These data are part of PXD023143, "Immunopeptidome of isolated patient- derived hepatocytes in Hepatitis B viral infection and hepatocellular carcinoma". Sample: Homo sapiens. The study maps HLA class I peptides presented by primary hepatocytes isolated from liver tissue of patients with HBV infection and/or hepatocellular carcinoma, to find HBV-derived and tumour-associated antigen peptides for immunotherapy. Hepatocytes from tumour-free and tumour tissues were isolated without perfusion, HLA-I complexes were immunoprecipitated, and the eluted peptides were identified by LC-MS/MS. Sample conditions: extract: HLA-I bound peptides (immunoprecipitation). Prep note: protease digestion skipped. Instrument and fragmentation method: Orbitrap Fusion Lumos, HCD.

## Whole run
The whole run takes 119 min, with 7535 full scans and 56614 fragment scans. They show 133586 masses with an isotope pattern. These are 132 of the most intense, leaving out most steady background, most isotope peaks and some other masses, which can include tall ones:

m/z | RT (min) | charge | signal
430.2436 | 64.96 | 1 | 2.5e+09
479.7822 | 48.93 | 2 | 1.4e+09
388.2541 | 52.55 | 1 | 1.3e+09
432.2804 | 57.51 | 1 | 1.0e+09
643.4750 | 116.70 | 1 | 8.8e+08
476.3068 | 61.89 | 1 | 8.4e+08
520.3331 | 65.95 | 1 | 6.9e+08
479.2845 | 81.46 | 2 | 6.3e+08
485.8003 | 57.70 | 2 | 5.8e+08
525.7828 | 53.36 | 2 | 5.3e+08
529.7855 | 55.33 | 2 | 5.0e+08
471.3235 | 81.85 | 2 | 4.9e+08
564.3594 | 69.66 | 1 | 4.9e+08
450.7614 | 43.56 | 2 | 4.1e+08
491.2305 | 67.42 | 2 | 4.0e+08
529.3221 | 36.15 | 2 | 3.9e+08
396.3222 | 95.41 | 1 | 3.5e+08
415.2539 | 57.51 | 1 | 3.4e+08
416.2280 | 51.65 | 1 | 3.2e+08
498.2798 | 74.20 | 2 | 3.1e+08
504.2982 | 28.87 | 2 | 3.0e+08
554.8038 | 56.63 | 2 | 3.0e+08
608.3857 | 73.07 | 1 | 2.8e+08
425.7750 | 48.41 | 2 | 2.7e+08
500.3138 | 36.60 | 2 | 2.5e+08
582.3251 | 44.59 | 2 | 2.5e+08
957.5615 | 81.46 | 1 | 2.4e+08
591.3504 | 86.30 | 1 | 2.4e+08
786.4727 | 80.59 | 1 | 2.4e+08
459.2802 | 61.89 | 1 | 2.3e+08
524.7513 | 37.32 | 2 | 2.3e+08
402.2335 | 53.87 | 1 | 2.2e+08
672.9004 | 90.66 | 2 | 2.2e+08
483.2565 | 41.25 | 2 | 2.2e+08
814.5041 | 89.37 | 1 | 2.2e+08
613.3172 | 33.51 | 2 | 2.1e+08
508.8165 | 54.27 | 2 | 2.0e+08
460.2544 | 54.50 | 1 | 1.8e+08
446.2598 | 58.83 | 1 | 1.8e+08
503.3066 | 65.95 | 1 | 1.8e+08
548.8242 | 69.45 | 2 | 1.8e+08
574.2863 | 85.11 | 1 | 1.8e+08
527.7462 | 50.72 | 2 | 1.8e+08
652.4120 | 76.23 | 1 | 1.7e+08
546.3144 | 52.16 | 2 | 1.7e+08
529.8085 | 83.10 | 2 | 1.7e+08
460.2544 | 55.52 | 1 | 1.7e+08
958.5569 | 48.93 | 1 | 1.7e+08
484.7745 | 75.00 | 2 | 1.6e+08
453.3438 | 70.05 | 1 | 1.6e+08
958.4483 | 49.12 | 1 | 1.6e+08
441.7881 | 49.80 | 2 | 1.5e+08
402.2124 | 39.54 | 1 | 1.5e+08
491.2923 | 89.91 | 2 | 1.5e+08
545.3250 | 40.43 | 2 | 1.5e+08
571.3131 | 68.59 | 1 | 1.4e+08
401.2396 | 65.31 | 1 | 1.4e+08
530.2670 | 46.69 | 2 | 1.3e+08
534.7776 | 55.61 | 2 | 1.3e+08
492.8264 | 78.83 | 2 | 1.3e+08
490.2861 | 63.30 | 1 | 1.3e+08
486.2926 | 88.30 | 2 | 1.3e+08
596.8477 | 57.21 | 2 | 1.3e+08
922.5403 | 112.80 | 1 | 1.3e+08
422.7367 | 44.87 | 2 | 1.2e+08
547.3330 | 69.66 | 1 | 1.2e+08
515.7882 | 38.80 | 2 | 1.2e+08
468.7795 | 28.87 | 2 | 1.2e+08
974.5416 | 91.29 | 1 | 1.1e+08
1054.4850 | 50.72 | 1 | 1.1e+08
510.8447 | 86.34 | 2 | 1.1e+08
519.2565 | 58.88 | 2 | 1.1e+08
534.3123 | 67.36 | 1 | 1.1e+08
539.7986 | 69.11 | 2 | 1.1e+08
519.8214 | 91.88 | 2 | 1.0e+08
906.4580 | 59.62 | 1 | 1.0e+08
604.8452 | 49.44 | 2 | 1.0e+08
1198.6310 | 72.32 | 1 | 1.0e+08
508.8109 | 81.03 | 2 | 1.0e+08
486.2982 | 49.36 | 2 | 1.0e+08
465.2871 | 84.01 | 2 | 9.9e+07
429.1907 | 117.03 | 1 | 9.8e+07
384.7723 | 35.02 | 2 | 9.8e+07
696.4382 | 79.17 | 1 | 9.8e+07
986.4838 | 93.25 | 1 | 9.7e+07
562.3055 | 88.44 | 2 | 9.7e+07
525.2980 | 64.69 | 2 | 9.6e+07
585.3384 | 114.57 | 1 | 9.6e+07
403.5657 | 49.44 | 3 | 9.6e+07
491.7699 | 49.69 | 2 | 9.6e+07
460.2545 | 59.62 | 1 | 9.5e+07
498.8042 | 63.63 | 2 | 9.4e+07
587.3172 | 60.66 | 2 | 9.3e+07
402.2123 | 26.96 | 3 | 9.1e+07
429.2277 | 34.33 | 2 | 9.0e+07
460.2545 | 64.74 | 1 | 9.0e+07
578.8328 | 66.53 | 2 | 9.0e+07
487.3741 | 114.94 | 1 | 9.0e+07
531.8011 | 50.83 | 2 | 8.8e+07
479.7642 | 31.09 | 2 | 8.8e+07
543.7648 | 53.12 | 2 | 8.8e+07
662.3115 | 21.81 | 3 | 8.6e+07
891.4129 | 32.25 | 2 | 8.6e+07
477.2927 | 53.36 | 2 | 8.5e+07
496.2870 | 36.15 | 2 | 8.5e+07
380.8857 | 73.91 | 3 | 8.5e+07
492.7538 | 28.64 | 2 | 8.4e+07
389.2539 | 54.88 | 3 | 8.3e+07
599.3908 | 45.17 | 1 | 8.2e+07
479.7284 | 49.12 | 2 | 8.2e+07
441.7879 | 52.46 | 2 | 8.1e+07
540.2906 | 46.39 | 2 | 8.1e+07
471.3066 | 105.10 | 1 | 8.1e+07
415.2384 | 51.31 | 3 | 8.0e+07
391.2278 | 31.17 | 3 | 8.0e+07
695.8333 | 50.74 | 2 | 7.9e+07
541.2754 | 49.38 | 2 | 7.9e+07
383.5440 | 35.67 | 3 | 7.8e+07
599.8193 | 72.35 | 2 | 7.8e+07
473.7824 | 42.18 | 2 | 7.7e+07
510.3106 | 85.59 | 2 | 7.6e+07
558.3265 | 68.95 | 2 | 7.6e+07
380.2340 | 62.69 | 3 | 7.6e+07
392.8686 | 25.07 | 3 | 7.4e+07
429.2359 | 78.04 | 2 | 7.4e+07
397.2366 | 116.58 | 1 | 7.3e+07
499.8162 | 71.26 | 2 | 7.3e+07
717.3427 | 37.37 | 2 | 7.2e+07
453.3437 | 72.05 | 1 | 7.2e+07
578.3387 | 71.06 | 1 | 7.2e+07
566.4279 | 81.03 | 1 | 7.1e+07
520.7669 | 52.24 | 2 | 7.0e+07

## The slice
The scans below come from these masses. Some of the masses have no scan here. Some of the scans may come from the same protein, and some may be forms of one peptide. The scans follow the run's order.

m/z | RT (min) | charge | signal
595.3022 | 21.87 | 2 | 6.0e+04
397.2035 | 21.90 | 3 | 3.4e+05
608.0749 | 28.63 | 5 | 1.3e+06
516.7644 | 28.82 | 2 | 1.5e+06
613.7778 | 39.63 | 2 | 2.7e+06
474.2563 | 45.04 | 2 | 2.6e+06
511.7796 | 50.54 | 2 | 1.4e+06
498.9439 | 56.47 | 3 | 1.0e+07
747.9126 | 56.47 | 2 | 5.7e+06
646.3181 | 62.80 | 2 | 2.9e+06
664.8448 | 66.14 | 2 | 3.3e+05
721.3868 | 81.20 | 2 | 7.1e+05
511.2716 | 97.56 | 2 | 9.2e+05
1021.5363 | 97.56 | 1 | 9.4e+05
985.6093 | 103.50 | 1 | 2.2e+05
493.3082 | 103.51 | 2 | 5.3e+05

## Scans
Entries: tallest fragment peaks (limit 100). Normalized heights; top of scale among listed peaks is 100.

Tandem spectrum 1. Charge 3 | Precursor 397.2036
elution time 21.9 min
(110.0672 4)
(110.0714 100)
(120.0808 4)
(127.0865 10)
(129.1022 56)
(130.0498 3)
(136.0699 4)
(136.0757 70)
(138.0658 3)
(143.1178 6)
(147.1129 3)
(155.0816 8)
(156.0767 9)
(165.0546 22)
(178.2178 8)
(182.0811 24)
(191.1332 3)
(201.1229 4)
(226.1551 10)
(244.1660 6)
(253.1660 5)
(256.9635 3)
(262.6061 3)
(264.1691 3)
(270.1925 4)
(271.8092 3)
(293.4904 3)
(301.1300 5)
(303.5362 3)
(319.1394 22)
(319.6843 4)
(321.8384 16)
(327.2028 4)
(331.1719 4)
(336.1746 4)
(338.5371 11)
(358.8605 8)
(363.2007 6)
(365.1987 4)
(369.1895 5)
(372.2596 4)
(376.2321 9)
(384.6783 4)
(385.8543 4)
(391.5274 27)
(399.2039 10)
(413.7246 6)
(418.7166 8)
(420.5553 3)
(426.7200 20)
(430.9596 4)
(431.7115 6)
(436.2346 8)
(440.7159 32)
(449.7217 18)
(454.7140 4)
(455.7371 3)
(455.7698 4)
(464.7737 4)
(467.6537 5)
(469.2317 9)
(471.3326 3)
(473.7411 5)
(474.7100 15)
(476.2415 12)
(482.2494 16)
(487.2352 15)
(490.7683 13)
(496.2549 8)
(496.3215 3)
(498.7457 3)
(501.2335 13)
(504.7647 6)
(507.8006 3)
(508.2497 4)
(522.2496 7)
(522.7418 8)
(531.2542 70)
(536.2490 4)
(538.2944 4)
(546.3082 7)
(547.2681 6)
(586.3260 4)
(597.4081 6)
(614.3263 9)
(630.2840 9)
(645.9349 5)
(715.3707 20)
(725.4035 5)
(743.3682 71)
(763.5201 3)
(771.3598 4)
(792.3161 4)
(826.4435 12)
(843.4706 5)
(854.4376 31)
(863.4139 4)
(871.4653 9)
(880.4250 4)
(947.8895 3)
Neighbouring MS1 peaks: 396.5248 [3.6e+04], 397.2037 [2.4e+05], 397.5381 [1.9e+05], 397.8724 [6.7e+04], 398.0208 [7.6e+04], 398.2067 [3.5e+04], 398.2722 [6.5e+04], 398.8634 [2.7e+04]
Rank 1: KLREQSEHY (prob. 99%)
Assigned peaks: 110.0714 -> Imm-H | 136.0757 -> Imm-Y | 182.0811 -> y1 | 191.1332 -> b3-NH3^2 | 264.1691 -> b4^2 | 301.1300 -> y2-H2O | 319.1394 -> y2 | 319.6843 -> b5-NH3^2 | 363.2007 -> b6-NH3^2 | 391.5274 -> precursor-NH3^3 | 436.2346 -> b7^2 | 474.7100 -> y7^2 | 496.2549 -> b8-NH3^2 | 504.7647 -> b8^2 | 522.2496 -> y8-H2O^2 | 522.7418 -> y8-NH3^2 | 531.2542 -> y8^2 | 792.3161 -> y6 | 843.4706 -> a7 | 854.4376 -> b7-NH3 | 871.4653 -> b7

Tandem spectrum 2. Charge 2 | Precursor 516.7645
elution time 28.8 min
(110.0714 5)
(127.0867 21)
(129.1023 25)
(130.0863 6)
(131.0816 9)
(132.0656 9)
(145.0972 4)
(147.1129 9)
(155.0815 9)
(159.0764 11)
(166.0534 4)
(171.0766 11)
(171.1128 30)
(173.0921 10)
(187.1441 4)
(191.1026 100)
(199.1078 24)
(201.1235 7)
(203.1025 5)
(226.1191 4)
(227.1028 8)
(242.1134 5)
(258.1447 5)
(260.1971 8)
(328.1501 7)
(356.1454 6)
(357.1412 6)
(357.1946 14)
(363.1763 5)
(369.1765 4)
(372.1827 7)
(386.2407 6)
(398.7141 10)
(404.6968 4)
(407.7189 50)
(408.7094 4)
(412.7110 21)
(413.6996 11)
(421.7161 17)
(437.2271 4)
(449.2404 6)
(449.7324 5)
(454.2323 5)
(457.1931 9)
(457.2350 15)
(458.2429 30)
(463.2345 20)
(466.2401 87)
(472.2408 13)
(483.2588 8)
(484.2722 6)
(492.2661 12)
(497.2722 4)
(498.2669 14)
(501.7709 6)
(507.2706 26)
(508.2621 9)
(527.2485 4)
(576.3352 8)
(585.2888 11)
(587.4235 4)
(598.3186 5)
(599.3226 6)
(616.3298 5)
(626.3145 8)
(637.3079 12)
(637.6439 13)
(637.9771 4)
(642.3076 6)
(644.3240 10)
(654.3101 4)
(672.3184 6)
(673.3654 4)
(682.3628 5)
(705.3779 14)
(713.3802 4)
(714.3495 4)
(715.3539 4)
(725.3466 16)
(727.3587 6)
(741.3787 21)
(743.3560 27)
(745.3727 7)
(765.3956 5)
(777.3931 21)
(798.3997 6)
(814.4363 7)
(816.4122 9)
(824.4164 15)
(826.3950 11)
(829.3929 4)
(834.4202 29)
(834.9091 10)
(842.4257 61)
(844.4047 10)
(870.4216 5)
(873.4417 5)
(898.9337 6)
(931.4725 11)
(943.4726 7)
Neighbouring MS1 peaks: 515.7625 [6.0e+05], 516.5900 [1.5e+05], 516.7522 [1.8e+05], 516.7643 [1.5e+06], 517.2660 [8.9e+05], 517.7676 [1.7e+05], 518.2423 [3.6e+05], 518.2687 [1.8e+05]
Rank 1: TPEEKSAVTA (prob. 99%)
Assigned peaks: 131.0816 -> internal-SA-CO | 159.0764 -> internal-SA | 171.1128 -> a2 | 173.0921 -> y2-H2O | 191.1026 -> y2 | 199.1078 -> b2 | 201.1235 -> internal-VT | 227.1028 -> internal-PE | 258.1447 -> internal-EK | 328.1501 -> b3 | 356.1454 -> internal-PEE | 363.1763 -> b7-H2O^2 | 372.1827 -> b7^2 | 386.2407 -> internal-KSAV | 408.7094 -> y8-H2O^2 | 412.7110 -> b8-H2O^2 | 421.7161 -> b8^2 | 457.1931 -> b4 | 457.2350 -> y9-H2O^2 | 463.2345 -> b9-H2O^2 | 466.2401 -> y9^2 | 472.2408 -> b9^2 | 576.3352 -> y6 | 585.2888 -> b5 | 642.3076 -> internal-PEEKSA | 644.3240 -> a6 | 654.3101 -> b6-H2O | 672.3184 -> b6 | 705.3779 -> y7 | 725.3466 -> b7-H2O | 743.3560 -> b7 | 814.4363 -> a8 | 816.4122 -> y8-H2O | 824.4164 -> b8-H2O | 834.4202 -> y8 | 842.4257 -> b8 | 931.4725 -> y9 | 943.4726 -> b9

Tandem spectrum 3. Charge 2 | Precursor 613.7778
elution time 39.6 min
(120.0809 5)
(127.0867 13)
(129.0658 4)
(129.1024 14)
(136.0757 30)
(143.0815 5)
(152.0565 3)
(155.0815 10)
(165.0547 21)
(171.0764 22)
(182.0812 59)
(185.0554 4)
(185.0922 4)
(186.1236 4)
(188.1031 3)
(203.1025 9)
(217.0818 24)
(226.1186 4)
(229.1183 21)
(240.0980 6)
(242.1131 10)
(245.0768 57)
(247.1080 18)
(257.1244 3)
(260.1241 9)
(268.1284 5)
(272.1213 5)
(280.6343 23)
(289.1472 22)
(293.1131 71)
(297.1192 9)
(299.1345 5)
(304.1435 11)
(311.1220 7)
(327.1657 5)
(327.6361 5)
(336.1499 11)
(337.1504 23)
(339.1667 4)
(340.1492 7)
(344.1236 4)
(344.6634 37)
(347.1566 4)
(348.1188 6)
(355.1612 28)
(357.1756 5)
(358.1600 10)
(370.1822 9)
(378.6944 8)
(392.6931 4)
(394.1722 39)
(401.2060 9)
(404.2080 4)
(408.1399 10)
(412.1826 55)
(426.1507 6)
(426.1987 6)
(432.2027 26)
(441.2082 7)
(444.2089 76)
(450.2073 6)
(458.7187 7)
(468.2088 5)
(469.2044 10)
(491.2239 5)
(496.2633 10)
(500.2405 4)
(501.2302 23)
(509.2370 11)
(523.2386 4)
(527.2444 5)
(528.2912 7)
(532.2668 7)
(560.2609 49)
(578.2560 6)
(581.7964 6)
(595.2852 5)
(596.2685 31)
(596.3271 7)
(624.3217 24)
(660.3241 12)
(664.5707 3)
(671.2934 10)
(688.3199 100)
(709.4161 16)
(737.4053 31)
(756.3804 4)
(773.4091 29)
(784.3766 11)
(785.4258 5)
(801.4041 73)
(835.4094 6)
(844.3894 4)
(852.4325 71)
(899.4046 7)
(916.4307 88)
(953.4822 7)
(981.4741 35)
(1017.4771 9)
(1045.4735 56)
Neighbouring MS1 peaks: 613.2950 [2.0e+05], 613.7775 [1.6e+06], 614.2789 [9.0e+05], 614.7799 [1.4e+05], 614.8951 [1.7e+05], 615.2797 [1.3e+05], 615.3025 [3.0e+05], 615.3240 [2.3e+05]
Rank 1: RM(ox)QQQLDEY (prob. 99%)
Assigned peaks: 136.0757 -> Imm-Y | 182.0812 -> y1 | 217.0818 -> internal-DE-CO | 229.1183 -> internal-LD | 245.0768 -> internal-DE | 257.1244 -> internal-QQ | 272.1213 -> b4-NH3^2 | 280.6343 -> b4^2 | 293.1131 -> y2-H2O | 304.1435 -> b2 | 311.1220 -> y2 | 336.1499 -> b5-NH3^2 | 340.1492 -> internal-LDE-H2O | 344.6634 -> b5^2 | 357.1756 -> internal-QLD | 358.1600 -> internal-LDE | 392.6931 -> b6-NH3^2 | 401.2060 -> b6^2 | 404.2080 -> a3 | 408.1399 -> y3-H2O | 426.1507 -> y3 | 432.2027 -> b3 | 450.2073 -> b7-NH3^2 | 458.7187 -> b7^2 | 496.2633 -> b4-CH4SO | 523.2386 -> b8^2 | 532.2668 -> a4 | 560.2609 -> b4 | 624.3217 -> b5-CH4SO | 660.3241 -> a5 | 671.2934 -> b5-NH3 | 688.3199 -> b5 | 737.4053 -> b6-CH4SO | 773.4091 -> a6 | 784.3766 -> b6-NH3 | 801.4041 -> b6 | 852.4325 -> b7-CH4SO | 899.4046 -> b7-NH3 | 916.4307 -> b7 | 981.4741 -> b8-CH4SO | 1017.4771 -> a8 | 1045.4735 -> b8

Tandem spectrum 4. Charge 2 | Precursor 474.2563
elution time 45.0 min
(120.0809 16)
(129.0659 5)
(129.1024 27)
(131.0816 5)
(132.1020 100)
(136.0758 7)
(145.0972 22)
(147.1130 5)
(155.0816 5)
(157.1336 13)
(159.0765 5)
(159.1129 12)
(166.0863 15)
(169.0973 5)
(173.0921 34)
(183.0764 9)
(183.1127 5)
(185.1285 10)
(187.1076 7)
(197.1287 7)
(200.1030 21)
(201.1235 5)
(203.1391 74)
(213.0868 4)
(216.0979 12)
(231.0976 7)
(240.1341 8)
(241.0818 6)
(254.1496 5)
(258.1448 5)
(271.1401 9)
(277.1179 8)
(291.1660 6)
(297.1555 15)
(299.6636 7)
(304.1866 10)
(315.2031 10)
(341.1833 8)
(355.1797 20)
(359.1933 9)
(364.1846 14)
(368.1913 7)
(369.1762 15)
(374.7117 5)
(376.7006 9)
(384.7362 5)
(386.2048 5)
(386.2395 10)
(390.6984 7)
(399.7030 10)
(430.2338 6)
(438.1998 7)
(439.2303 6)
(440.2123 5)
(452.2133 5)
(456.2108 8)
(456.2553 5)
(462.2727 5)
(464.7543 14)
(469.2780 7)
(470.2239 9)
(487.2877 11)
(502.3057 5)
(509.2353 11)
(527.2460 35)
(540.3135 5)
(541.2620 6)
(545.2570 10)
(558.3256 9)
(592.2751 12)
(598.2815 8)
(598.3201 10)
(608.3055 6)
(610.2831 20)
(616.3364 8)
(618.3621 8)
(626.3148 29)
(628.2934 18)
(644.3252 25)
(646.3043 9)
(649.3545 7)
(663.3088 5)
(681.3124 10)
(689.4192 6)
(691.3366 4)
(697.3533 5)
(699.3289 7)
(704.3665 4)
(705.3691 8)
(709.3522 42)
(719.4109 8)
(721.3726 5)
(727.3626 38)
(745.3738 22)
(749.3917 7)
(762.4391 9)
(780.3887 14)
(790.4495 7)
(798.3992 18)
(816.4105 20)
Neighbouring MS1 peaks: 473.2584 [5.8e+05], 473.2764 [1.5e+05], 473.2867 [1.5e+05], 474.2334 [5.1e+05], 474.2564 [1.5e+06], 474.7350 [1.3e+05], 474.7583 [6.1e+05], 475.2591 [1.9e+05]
Rank 1: EEKSAVTAL (prob. 90%)
Assigned peaks: 132.1020 -> y1 | 185.1285 -> y2-H2O | 203.1391 -> y2 | 231.0976 -> a2 | 240.1341 -> internal-SAV-H2O | 241.0818 -> b2-H2O | 258.1448 -> internal-SAV | 304.1866 -> y3 | 359.1933 -> a3 | 364.1846 -> b7-H2O^2 | 369.1762 -> b3-H2O | 386.2395 -> internal-KSAV | 399.7030 -> b8-H2O^2 | 456.2108 -> b4-H2O | 527.2460 -> b5-H2O | 545.2570 -> b5 | 626.3148 -> b6-H2O | 644.3252 -> b6 | 689.4192 -> y7 | 727.3626 -> b7-H2O | 745.3738 -> b7 | 798.3992 -> b8-H2O | 816.4105 -> b8
Further peaks fit a co-eluting peptide: AQAPAQSQF [z=2] - 166.0863 -> y1 | 200.1030 -> b2 | 271.1401 -> b3 | 368.1913 -> b4 | 439.2303 -> b5 | 509.2353 -> y4

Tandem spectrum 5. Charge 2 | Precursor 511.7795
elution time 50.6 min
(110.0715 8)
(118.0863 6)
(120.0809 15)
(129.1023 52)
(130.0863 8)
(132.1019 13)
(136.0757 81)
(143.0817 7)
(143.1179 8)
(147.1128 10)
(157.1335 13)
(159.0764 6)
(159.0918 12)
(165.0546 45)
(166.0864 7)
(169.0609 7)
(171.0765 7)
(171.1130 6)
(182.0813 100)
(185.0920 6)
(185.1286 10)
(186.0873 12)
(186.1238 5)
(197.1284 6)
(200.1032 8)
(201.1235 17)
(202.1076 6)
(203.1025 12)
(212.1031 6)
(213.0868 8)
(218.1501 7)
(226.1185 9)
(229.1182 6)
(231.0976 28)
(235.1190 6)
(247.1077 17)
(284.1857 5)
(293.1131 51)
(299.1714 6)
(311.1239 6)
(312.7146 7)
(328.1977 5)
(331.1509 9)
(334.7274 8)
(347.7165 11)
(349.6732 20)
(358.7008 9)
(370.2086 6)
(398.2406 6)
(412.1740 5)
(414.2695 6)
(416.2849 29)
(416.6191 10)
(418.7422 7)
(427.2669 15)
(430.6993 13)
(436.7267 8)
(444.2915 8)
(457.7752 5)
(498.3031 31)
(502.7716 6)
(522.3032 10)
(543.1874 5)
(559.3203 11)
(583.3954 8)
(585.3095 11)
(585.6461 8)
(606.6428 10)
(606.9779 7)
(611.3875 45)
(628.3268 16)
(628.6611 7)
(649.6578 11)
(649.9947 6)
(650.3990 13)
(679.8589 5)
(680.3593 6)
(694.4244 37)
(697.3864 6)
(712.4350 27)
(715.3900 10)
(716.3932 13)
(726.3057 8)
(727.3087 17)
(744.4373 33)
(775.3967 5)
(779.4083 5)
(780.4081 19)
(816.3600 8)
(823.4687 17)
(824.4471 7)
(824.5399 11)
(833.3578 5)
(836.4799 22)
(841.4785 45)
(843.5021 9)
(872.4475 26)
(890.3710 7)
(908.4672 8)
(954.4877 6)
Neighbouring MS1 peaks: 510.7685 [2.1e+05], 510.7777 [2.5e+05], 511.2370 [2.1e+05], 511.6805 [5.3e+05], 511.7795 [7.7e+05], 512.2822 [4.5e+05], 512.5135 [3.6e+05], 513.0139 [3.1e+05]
Rank 1: KAQVALTEY (prob. 99%)
Assigned peaks: 136.0757 -> Imm-Y | 182.0813 -> y1 | 293.1131 -> y2-H2O | 299.1714 -> internal-AQV | 311.1239 -> y2 | 328.1977 -> b3 | 347.7165 -> b7-H2O^2 | 370.2086 -> internal-AQVA | 412.1740 -> y3 | 427.2669 -> b4 | 498.3031 -> b5 | 502.7716 -> precursor-H2O^2 | 583.3954 -> a6 | 611.3875 -> b6 | 694.4244 -> b7-H2O | 712.4350 -> b7 | 823.4687 -> b8-H2O | 824.4471 -> b8-NH3 | 841.4785 -> b8

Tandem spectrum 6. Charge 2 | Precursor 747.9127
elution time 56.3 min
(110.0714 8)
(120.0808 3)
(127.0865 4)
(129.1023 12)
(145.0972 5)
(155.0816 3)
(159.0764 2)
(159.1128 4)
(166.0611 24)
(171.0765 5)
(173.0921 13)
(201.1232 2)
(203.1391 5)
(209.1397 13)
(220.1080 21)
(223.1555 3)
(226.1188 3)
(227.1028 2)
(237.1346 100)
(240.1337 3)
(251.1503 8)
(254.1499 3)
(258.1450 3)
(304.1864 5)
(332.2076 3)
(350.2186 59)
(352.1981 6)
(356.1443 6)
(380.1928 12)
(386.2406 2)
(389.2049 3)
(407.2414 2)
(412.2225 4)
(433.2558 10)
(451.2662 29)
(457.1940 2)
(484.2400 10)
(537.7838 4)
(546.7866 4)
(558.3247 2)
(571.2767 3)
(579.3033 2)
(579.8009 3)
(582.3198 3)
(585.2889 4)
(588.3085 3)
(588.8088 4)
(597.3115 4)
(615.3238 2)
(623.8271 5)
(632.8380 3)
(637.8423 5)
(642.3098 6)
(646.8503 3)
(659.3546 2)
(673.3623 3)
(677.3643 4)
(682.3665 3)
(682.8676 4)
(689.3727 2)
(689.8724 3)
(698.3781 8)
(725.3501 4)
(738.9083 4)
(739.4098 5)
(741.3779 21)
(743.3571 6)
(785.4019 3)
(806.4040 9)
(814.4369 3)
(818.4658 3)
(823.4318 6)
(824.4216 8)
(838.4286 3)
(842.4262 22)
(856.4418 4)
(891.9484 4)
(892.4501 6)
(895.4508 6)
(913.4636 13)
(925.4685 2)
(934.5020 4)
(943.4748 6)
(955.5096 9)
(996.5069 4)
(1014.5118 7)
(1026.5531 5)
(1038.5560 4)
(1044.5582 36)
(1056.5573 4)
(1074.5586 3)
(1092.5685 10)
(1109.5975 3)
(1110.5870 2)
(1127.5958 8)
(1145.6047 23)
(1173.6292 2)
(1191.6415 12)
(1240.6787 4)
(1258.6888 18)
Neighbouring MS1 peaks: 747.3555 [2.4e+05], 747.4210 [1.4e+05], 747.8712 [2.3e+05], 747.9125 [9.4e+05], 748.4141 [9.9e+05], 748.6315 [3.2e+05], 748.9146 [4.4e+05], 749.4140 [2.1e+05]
Relative to scan 4, this peptide measures about 547.31 Da heavier. Shared peaks include scan 4's y2 and y3. Shifted by that mass: that scan's b5 to 1092.5685 (b10 here), b6 to 1191.6415 (b11 here).
Rank 1: VHLTPEEKSAVTAL (prob. 99%)
Assigned peaks: 110.0714 -> Imm-H | 145.0972 -> internal-TA-CO | 155.0816 -> internal-TA-H2O | 159.0764 -> internal-SA | 173.0921 -> internal-TA | 201.1232 -> internal-VT | 203.1391 -> y2 | 209.1397 -> a2 | 223.1555 -> internal-HL-CO | 227.1028 -> internal-PE | 237.1346 -> b2 | 240.1337 -> internal-EK-H2O | 251.1503 -> internal-HL | 258.1450 -> internal-EK | 304.1864 -> y3 | 332.2076 -> b3-H2O | 350.2186 -> b3 | 352.1981 -> internal-HLT | 356.1443 -> internal-PEE | 386.2406 -> internal-KSAV | 433.2558 -> b4-H2O | 451.2662 -> b4 | 457.1940 -> internal-TPEE | 484.2400 -> internal-PEEK | 537.7838 -> b10-H2O^2 | 546.7866 -> b10^2 | 571.2767 -> internal-PEEKS | 637.8423 -> b12-H2O^2 | 642.3098 -> internal-PEEKSA | 646.8503 -> b12^2 | 659.3546 -> b6-H2O | 673.3623 -> b13-H2O^2 | 677.3643 -> b6 | 682.3665 -> b13^2 | 682.8676 -> b13^2 iso1 | 689.3727 -> y13-H2O^2 | 689.8724 -> y13-H2O^2 iso1 | 698.3781 -> y13^2 | 738.9083 -> precursor-H2O^2 | 739.4098 -> precursor-H2O^2 iso1 | 806.4040 -> b7 | 818.4658 -> y8 | 934.5020 -> b8 | 1026.5531 -> y10-H2O | 1044.5582 -> y10 | 1074.5586 -> b10-H2O | 1092.5685 -> b10 | 1127.5958 -> y11-H2O | 1145.6047 -> y11 | 1173.6292 -> b11-H2O | 1191.6415 -> b11 | 1240.6787 -> y12-H2O | 1258.6888 -> y12

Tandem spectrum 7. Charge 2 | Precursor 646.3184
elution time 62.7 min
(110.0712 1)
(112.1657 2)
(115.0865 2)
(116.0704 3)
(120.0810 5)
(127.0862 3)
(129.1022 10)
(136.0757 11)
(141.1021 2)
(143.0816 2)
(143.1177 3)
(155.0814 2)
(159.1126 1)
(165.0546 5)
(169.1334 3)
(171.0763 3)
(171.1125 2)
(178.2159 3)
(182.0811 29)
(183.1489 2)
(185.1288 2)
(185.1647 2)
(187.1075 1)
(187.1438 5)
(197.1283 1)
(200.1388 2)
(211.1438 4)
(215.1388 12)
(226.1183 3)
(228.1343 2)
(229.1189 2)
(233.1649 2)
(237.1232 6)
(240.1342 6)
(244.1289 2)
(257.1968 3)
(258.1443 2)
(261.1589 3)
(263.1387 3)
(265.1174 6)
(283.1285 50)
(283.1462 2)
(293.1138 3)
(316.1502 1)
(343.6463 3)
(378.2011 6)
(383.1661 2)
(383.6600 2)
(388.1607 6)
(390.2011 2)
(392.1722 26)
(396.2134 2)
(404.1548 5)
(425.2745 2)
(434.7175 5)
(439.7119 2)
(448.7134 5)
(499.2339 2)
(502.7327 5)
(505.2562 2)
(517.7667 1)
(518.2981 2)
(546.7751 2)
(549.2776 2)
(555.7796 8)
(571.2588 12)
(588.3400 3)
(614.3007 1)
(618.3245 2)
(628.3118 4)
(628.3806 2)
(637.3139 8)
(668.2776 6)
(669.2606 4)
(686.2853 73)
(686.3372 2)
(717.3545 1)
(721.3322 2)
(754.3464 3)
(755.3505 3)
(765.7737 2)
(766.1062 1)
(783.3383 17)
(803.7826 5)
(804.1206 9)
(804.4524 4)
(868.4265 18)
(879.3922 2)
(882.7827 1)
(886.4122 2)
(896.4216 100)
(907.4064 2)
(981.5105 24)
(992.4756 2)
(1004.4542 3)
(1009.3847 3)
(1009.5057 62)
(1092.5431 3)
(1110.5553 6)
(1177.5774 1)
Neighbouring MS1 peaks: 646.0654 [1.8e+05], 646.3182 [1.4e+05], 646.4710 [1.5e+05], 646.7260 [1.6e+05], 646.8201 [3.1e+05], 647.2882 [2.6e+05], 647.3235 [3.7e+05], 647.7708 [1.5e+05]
Rank 1: RQNGDDPLLTY (prob. 99%)
Assigned peaks: 136.0757 -> Imm-Y | 182.0811 -> y1 | 183.1489 -> internal-PL-CO | 187.1438 -> internal-LT-CO | 197.1283 -> internal-LT-H2O | 211.1438 -> internal-PL | 215.1388 -> internal-LT | 265.1174 -> y2-H2O | 283.1285 -> y2 | 343.6463 -> b6^2 | 378.2011 -> y3-H2O | 383.1661 -> b7-H2O^2 | 383.6600 -> b7-NH3^2 | 392.1722 -> b7^2 | 396.2134 -> y3 | 425.2745 -> internal-PLLT | 439.7119 -> b8-H2O^2 | 448.7134 -> b8^2 | 505.2562 -> b9^2 | 546.7751 -> b10-H2O^2 | 555.7796 -> b10^2 | 571.2588 -> b5 | 588.3400 -> y5-H2O | 637.3139 -> precursor-H2O^2 | 668.2776 -> b6-H2O | 669.2606 -> b6-NH3 | 686.2853 -> b6 | 783.3383 -> b7 | 868.4265 -> a8 | 879.3922 -> b8-NH3 | 896.4216 -> b8 | 981.5105 -> a9 | 992.4756 -> b9-NH3 | 1009.5057 -> b9 | 1092.5431 -> b10-H2O | 1110.5553 -> b10

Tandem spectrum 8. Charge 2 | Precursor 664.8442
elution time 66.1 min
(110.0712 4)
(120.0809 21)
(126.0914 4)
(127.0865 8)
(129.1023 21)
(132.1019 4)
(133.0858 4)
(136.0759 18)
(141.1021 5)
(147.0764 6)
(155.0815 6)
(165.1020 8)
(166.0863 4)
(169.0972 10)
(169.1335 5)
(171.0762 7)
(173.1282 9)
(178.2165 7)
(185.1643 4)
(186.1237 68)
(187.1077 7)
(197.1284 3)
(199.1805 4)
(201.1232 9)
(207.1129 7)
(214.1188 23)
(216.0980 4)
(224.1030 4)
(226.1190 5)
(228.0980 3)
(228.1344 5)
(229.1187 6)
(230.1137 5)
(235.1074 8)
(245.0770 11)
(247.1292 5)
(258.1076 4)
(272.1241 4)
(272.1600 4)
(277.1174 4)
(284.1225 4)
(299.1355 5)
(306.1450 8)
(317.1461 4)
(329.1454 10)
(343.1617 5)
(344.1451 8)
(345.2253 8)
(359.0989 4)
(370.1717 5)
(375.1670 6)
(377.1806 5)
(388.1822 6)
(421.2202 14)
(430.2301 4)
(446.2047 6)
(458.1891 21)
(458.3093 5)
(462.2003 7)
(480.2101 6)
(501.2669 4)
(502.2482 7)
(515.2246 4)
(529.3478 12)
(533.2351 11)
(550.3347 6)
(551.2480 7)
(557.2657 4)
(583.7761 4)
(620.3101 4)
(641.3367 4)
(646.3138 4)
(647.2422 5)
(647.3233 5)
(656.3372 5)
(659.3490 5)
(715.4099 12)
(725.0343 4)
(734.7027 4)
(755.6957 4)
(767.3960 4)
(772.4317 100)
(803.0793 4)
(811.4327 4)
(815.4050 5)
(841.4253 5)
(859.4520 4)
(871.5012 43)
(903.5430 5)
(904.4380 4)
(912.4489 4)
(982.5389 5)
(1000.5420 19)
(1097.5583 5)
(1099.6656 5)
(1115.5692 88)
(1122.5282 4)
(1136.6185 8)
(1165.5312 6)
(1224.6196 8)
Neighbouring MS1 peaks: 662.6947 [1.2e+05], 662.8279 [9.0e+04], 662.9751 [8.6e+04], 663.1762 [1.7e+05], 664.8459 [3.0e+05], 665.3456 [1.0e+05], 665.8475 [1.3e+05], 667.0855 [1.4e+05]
Rank 1: NVDEVGGEALGRL (prob. 99%)
Assigned peaks: 132.1019 -> y1 | 186.1237 -> a2 | 201.1232 -> internal-EV-CO | 214.1188 -> b2 | 229.1187 -> internal-EV | 245.0770 -> internal-DE | 258.1076 -> internal-GEA | 329.1454 -> b3 | 343.1617 -> internal-EVGG | 344.1451 -> internal-VDE | 345.2253 -> y3 | 458.1891 -> b4 | 458.3093 -> y4 | 529.3478 -> y5 | 656.3372 -> precursor-NH3^2 | 715.4099 -> y7 | 772.4317 -> y8 | 871.5012 -> y9 | 982.5389 -> y10-H2O | 1000.5420 -> y10 | 1097.5583 -> y11-H2O | 1115.5692 -> y11

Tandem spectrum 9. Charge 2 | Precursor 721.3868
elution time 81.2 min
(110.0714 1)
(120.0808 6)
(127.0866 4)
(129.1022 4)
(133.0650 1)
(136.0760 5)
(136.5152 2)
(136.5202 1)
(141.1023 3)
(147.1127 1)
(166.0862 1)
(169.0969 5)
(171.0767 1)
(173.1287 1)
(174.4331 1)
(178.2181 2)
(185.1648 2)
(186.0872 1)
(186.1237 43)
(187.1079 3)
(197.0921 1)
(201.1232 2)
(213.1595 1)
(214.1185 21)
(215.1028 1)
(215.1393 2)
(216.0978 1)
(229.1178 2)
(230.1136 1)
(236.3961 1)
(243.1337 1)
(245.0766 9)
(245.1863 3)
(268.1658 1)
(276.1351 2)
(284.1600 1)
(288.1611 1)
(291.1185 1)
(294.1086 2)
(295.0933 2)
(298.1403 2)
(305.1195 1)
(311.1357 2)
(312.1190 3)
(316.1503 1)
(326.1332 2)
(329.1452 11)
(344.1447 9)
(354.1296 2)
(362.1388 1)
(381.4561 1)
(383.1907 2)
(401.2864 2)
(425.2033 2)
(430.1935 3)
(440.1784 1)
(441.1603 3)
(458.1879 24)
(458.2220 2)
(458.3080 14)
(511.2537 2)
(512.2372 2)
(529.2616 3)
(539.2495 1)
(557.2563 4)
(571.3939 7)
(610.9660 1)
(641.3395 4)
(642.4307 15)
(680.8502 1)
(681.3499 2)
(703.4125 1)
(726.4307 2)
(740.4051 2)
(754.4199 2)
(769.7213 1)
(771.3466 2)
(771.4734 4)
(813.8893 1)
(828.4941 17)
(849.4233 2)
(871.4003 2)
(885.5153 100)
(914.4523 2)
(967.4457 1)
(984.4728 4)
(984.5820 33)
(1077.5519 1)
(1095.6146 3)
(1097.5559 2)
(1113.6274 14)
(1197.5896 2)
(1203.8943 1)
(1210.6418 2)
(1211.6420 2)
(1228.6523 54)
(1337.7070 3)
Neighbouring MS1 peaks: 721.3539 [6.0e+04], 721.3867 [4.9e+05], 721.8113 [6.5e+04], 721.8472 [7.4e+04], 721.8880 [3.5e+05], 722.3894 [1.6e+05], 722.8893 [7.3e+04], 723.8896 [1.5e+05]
Relative to scan 8, this peptide measures about 113.09 Da heavier. Shared peaks include that scan's b2, b3 and b4. Moved by the same mass: scan 8's y1 to 245.1863 (y2 here), y3 to 458.3080 (y4 here), y4 to 571.3939 (y5 here), y5 to 642.4307 (y6 here), y7 to 828.4941 (y8 here).
Rank 1: NVDEVGGEALGRLL (prob. 99%)
Assigned peaks: 186.1237 -> a2 | 187.1079 -> internal-VD-CO | 197.0921 -> b2-NH3 | 201.1232 -> internal-EV-CO | 214.1185 -> b2 | 215.1028 -> internal-VD | 229.1178 -> internal-EV | 245.0766 -> internal-DE | 245.1863 -> y2 | 311.1357 -> b3-H2O | 312.1190 -> b3-NH3 | 326.1332 -> internal-VDE-H2O | 329.1452 -> b3 | 344.1447 -> internal-VDE | 401.2864 -> y3 | 430.1935 -> a4 | 440.1784 -> b4-H2O | 441.1603 -> b4-NH3 | 458.1879 -> b4 | 458.3080 -> y4 | 529.2616 -> a5 | 539.2495 -> b5-H2O | 557.2563 -> b5 | 571.3939 -> y5 | 642.4307 -> y6 | 771.4734 -> y7 | 828.4941 -> y8 | 885.5153 -> y9 | 967.4457 -> b10-NH3 | 984.5820 -> y10 | 1095.6146 -> y11-H2O | 1113.6274 -> y11 | 1197.5896 -> b12 | 1210.6418 -> y12-H2O | 1211.6420 -> y12-H2O iso1 | 1228.6523 -> y12

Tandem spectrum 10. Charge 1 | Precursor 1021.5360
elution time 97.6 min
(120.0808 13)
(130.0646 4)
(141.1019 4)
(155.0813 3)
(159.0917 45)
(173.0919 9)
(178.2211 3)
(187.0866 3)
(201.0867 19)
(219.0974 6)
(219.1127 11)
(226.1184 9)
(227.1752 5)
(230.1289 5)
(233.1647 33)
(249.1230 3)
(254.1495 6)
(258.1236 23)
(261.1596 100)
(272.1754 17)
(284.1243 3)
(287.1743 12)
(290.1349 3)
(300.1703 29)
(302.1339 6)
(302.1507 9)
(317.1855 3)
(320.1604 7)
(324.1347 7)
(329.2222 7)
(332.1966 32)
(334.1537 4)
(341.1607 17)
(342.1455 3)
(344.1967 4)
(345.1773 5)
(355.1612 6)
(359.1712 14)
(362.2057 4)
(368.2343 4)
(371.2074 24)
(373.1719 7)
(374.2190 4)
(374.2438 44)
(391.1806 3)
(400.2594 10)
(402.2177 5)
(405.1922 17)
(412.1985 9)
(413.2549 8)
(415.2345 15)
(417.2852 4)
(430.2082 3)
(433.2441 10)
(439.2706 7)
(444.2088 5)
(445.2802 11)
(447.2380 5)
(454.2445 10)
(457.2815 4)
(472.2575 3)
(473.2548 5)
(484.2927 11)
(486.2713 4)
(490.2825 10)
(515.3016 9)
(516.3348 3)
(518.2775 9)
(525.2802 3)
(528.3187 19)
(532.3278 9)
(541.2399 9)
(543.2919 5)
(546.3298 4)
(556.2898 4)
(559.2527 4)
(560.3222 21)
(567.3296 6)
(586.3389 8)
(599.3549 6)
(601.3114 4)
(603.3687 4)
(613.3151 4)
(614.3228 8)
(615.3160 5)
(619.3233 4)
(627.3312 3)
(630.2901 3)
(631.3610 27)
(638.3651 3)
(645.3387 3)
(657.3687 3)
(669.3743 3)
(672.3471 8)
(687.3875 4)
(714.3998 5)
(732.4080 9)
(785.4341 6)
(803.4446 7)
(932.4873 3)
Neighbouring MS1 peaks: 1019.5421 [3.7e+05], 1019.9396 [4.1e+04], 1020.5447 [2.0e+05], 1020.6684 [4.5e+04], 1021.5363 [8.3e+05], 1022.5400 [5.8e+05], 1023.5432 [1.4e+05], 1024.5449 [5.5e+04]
Rank 1: FLLWATAEA (prob. 99%)
Assigned peaks: 120.0808 -> Imm-F | 159.0917 -> Imm-W | 201.0867 -> y2-H2O | 219.0974 -> y2 | 233.1647 -> a2 | 261.1596 -> b2 | 284.1243 -> internal-TAE-H2O | 290.1349 -> y3 | 302.1339 -> internal-TAE | 341.1607 -> internal-WAT-H2O | 359.1712 -> internal-WAT | 371.2074 -> internal-LWA | 373.1719 -> y4-H2O | 374.2438 -> b3 | 391.1806 -> y4 | 413.2549 -> internal-LLW | 430.2082 -> internal-WATA | 444.2088 -> y5-H2O | 472.2575 -> internal-LWAT | 484.2927 -> internal-LLWA | 532.3278 -> a4 | 560.3222 -> b4 | 603.3687 -> a5 | 630.2901 -> y6-H2O | 631.3610 -> b5 | 714.3998 -> b6-H2O | 732.4080 -> b6 | 785.4341 -> b7-H2O | 803.4446 -> b7 | 932.4873 -> b8

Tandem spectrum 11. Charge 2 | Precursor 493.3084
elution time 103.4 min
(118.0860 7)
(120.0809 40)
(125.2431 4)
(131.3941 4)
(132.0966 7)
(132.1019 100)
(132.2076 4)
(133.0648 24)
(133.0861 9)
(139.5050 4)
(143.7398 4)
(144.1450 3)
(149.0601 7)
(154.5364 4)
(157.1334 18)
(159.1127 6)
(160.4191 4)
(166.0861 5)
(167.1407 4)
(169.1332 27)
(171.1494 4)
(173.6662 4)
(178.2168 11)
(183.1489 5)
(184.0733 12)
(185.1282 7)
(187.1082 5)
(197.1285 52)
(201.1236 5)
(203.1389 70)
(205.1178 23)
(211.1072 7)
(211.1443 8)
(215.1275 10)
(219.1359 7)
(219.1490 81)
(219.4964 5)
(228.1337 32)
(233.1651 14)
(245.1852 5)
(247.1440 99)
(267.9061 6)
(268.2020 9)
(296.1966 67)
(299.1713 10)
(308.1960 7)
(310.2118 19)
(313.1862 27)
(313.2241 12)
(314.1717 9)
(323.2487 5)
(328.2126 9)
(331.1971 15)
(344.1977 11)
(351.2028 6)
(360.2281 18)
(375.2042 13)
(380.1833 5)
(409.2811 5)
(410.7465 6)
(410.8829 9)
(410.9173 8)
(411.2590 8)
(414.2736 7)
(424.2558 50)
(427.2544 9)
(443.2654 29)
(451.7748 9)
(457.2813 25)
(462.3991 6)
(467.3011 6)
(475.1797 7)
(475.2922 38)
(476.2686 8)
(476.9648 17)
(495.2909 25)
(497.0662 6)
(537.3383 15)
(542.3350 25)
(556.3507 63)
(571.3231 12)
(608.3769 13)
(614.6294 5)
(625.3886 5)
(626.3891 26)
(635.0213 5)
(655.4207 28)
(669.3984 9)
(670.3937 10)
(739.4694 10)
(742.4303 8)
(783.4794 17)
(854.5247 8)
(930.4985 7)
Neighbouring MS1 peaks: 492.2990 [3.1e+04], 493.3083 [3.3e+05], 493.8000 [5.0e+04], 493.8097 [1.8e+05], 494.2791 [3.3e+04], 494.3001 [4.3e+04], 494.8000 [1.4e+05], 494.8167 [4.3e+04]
Rank 1: FVIPVVQAL (prob. 99%)
Assigned peaks: 120.0809 -> Imm-F | 132.1019 -> y1 | 185.1282 -> y2-H2O | 203.1389 -> y2 | 219.1490 -> a2 | 247.1440 -> b2 | 296.1966 -> internal-PVV | 299.1713 -> internal-VQA | 310.2118 -> internal-VIP | 313.1862 -> y3-H2O | 314.1717 -> y3-NH3 | 331.1971 -> y3 | 360.2281 -> b3 | 409.2811 -> internal-VIPV | 424.2558 -> internal-PVVQ | 457.2813 -> b4 | 495.2909 -> internal-PVVQA | 556.3507 -> b5 | 626.3891 -> y6 | 655.4207 -> b6 | 739.4694 -> y7 | 783.4794 -> b7 | 854.5247 -> b8

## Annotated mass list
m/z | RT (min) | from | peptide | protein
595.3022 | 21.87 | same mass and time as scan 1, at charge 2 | KLREQSEHY | CDC42BPA
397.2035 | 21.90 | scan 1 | KLREQSEHY | CDC42BPA
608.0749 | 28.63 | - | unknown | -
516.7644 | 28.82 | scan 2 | TPEEKSAVTA | HBB (or a close relative)
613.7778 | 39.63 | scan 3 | RM(ox)QQQLDEY | LMNA
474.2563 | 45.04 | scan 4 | EEKSAVTAL | HBB (or a close relative)
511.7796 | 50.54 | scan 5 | KAQVALTEY | NR2F6
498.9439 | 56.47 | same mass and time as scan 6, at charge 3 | VHLTPEEKSAVTAL | HBB (or a close relative)
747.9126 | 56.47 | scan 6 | VHLTPEEKSAVTAL | HBB (or a close relative)
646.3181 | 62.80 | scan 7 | RQNGDDPLLTY | LMNA
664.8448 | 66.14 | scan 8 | NVDEVGGEALGRL | HBB (or a close relative)
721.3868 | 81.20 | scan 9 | NVDEVGGEALGRLL | HBB (or a close relative)
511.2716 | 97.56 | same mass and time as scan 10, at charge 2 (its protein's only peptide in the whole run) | FLLWATAEA | GP9 (rests on one peptide)
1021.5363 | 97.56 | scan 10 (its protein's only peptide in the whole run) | FLLWATAEA | GP9 (rests on one peptide)
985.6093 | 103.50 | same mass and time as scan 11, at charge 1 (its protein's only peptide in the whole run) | FVIPVVQAL | DDX51 (rests on one peptide)
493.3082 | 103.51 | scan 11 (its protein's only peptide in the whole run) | FVIPVVQAL | DDX51 (rests on one peptide)

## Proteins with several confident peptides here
- Scans 2, 4, 6, 8 and 9: 5 peptides of Hemoglobin subunit beta (HBB, P68871). These scans cover residues 2-15 and 20-33 of its 147 residues.
- Scans 3 and 7: 2 peptides of Prelamin-A/C (LMNA, P02545). These scans cover residues 351-359 and 471-481 of its 664 residues.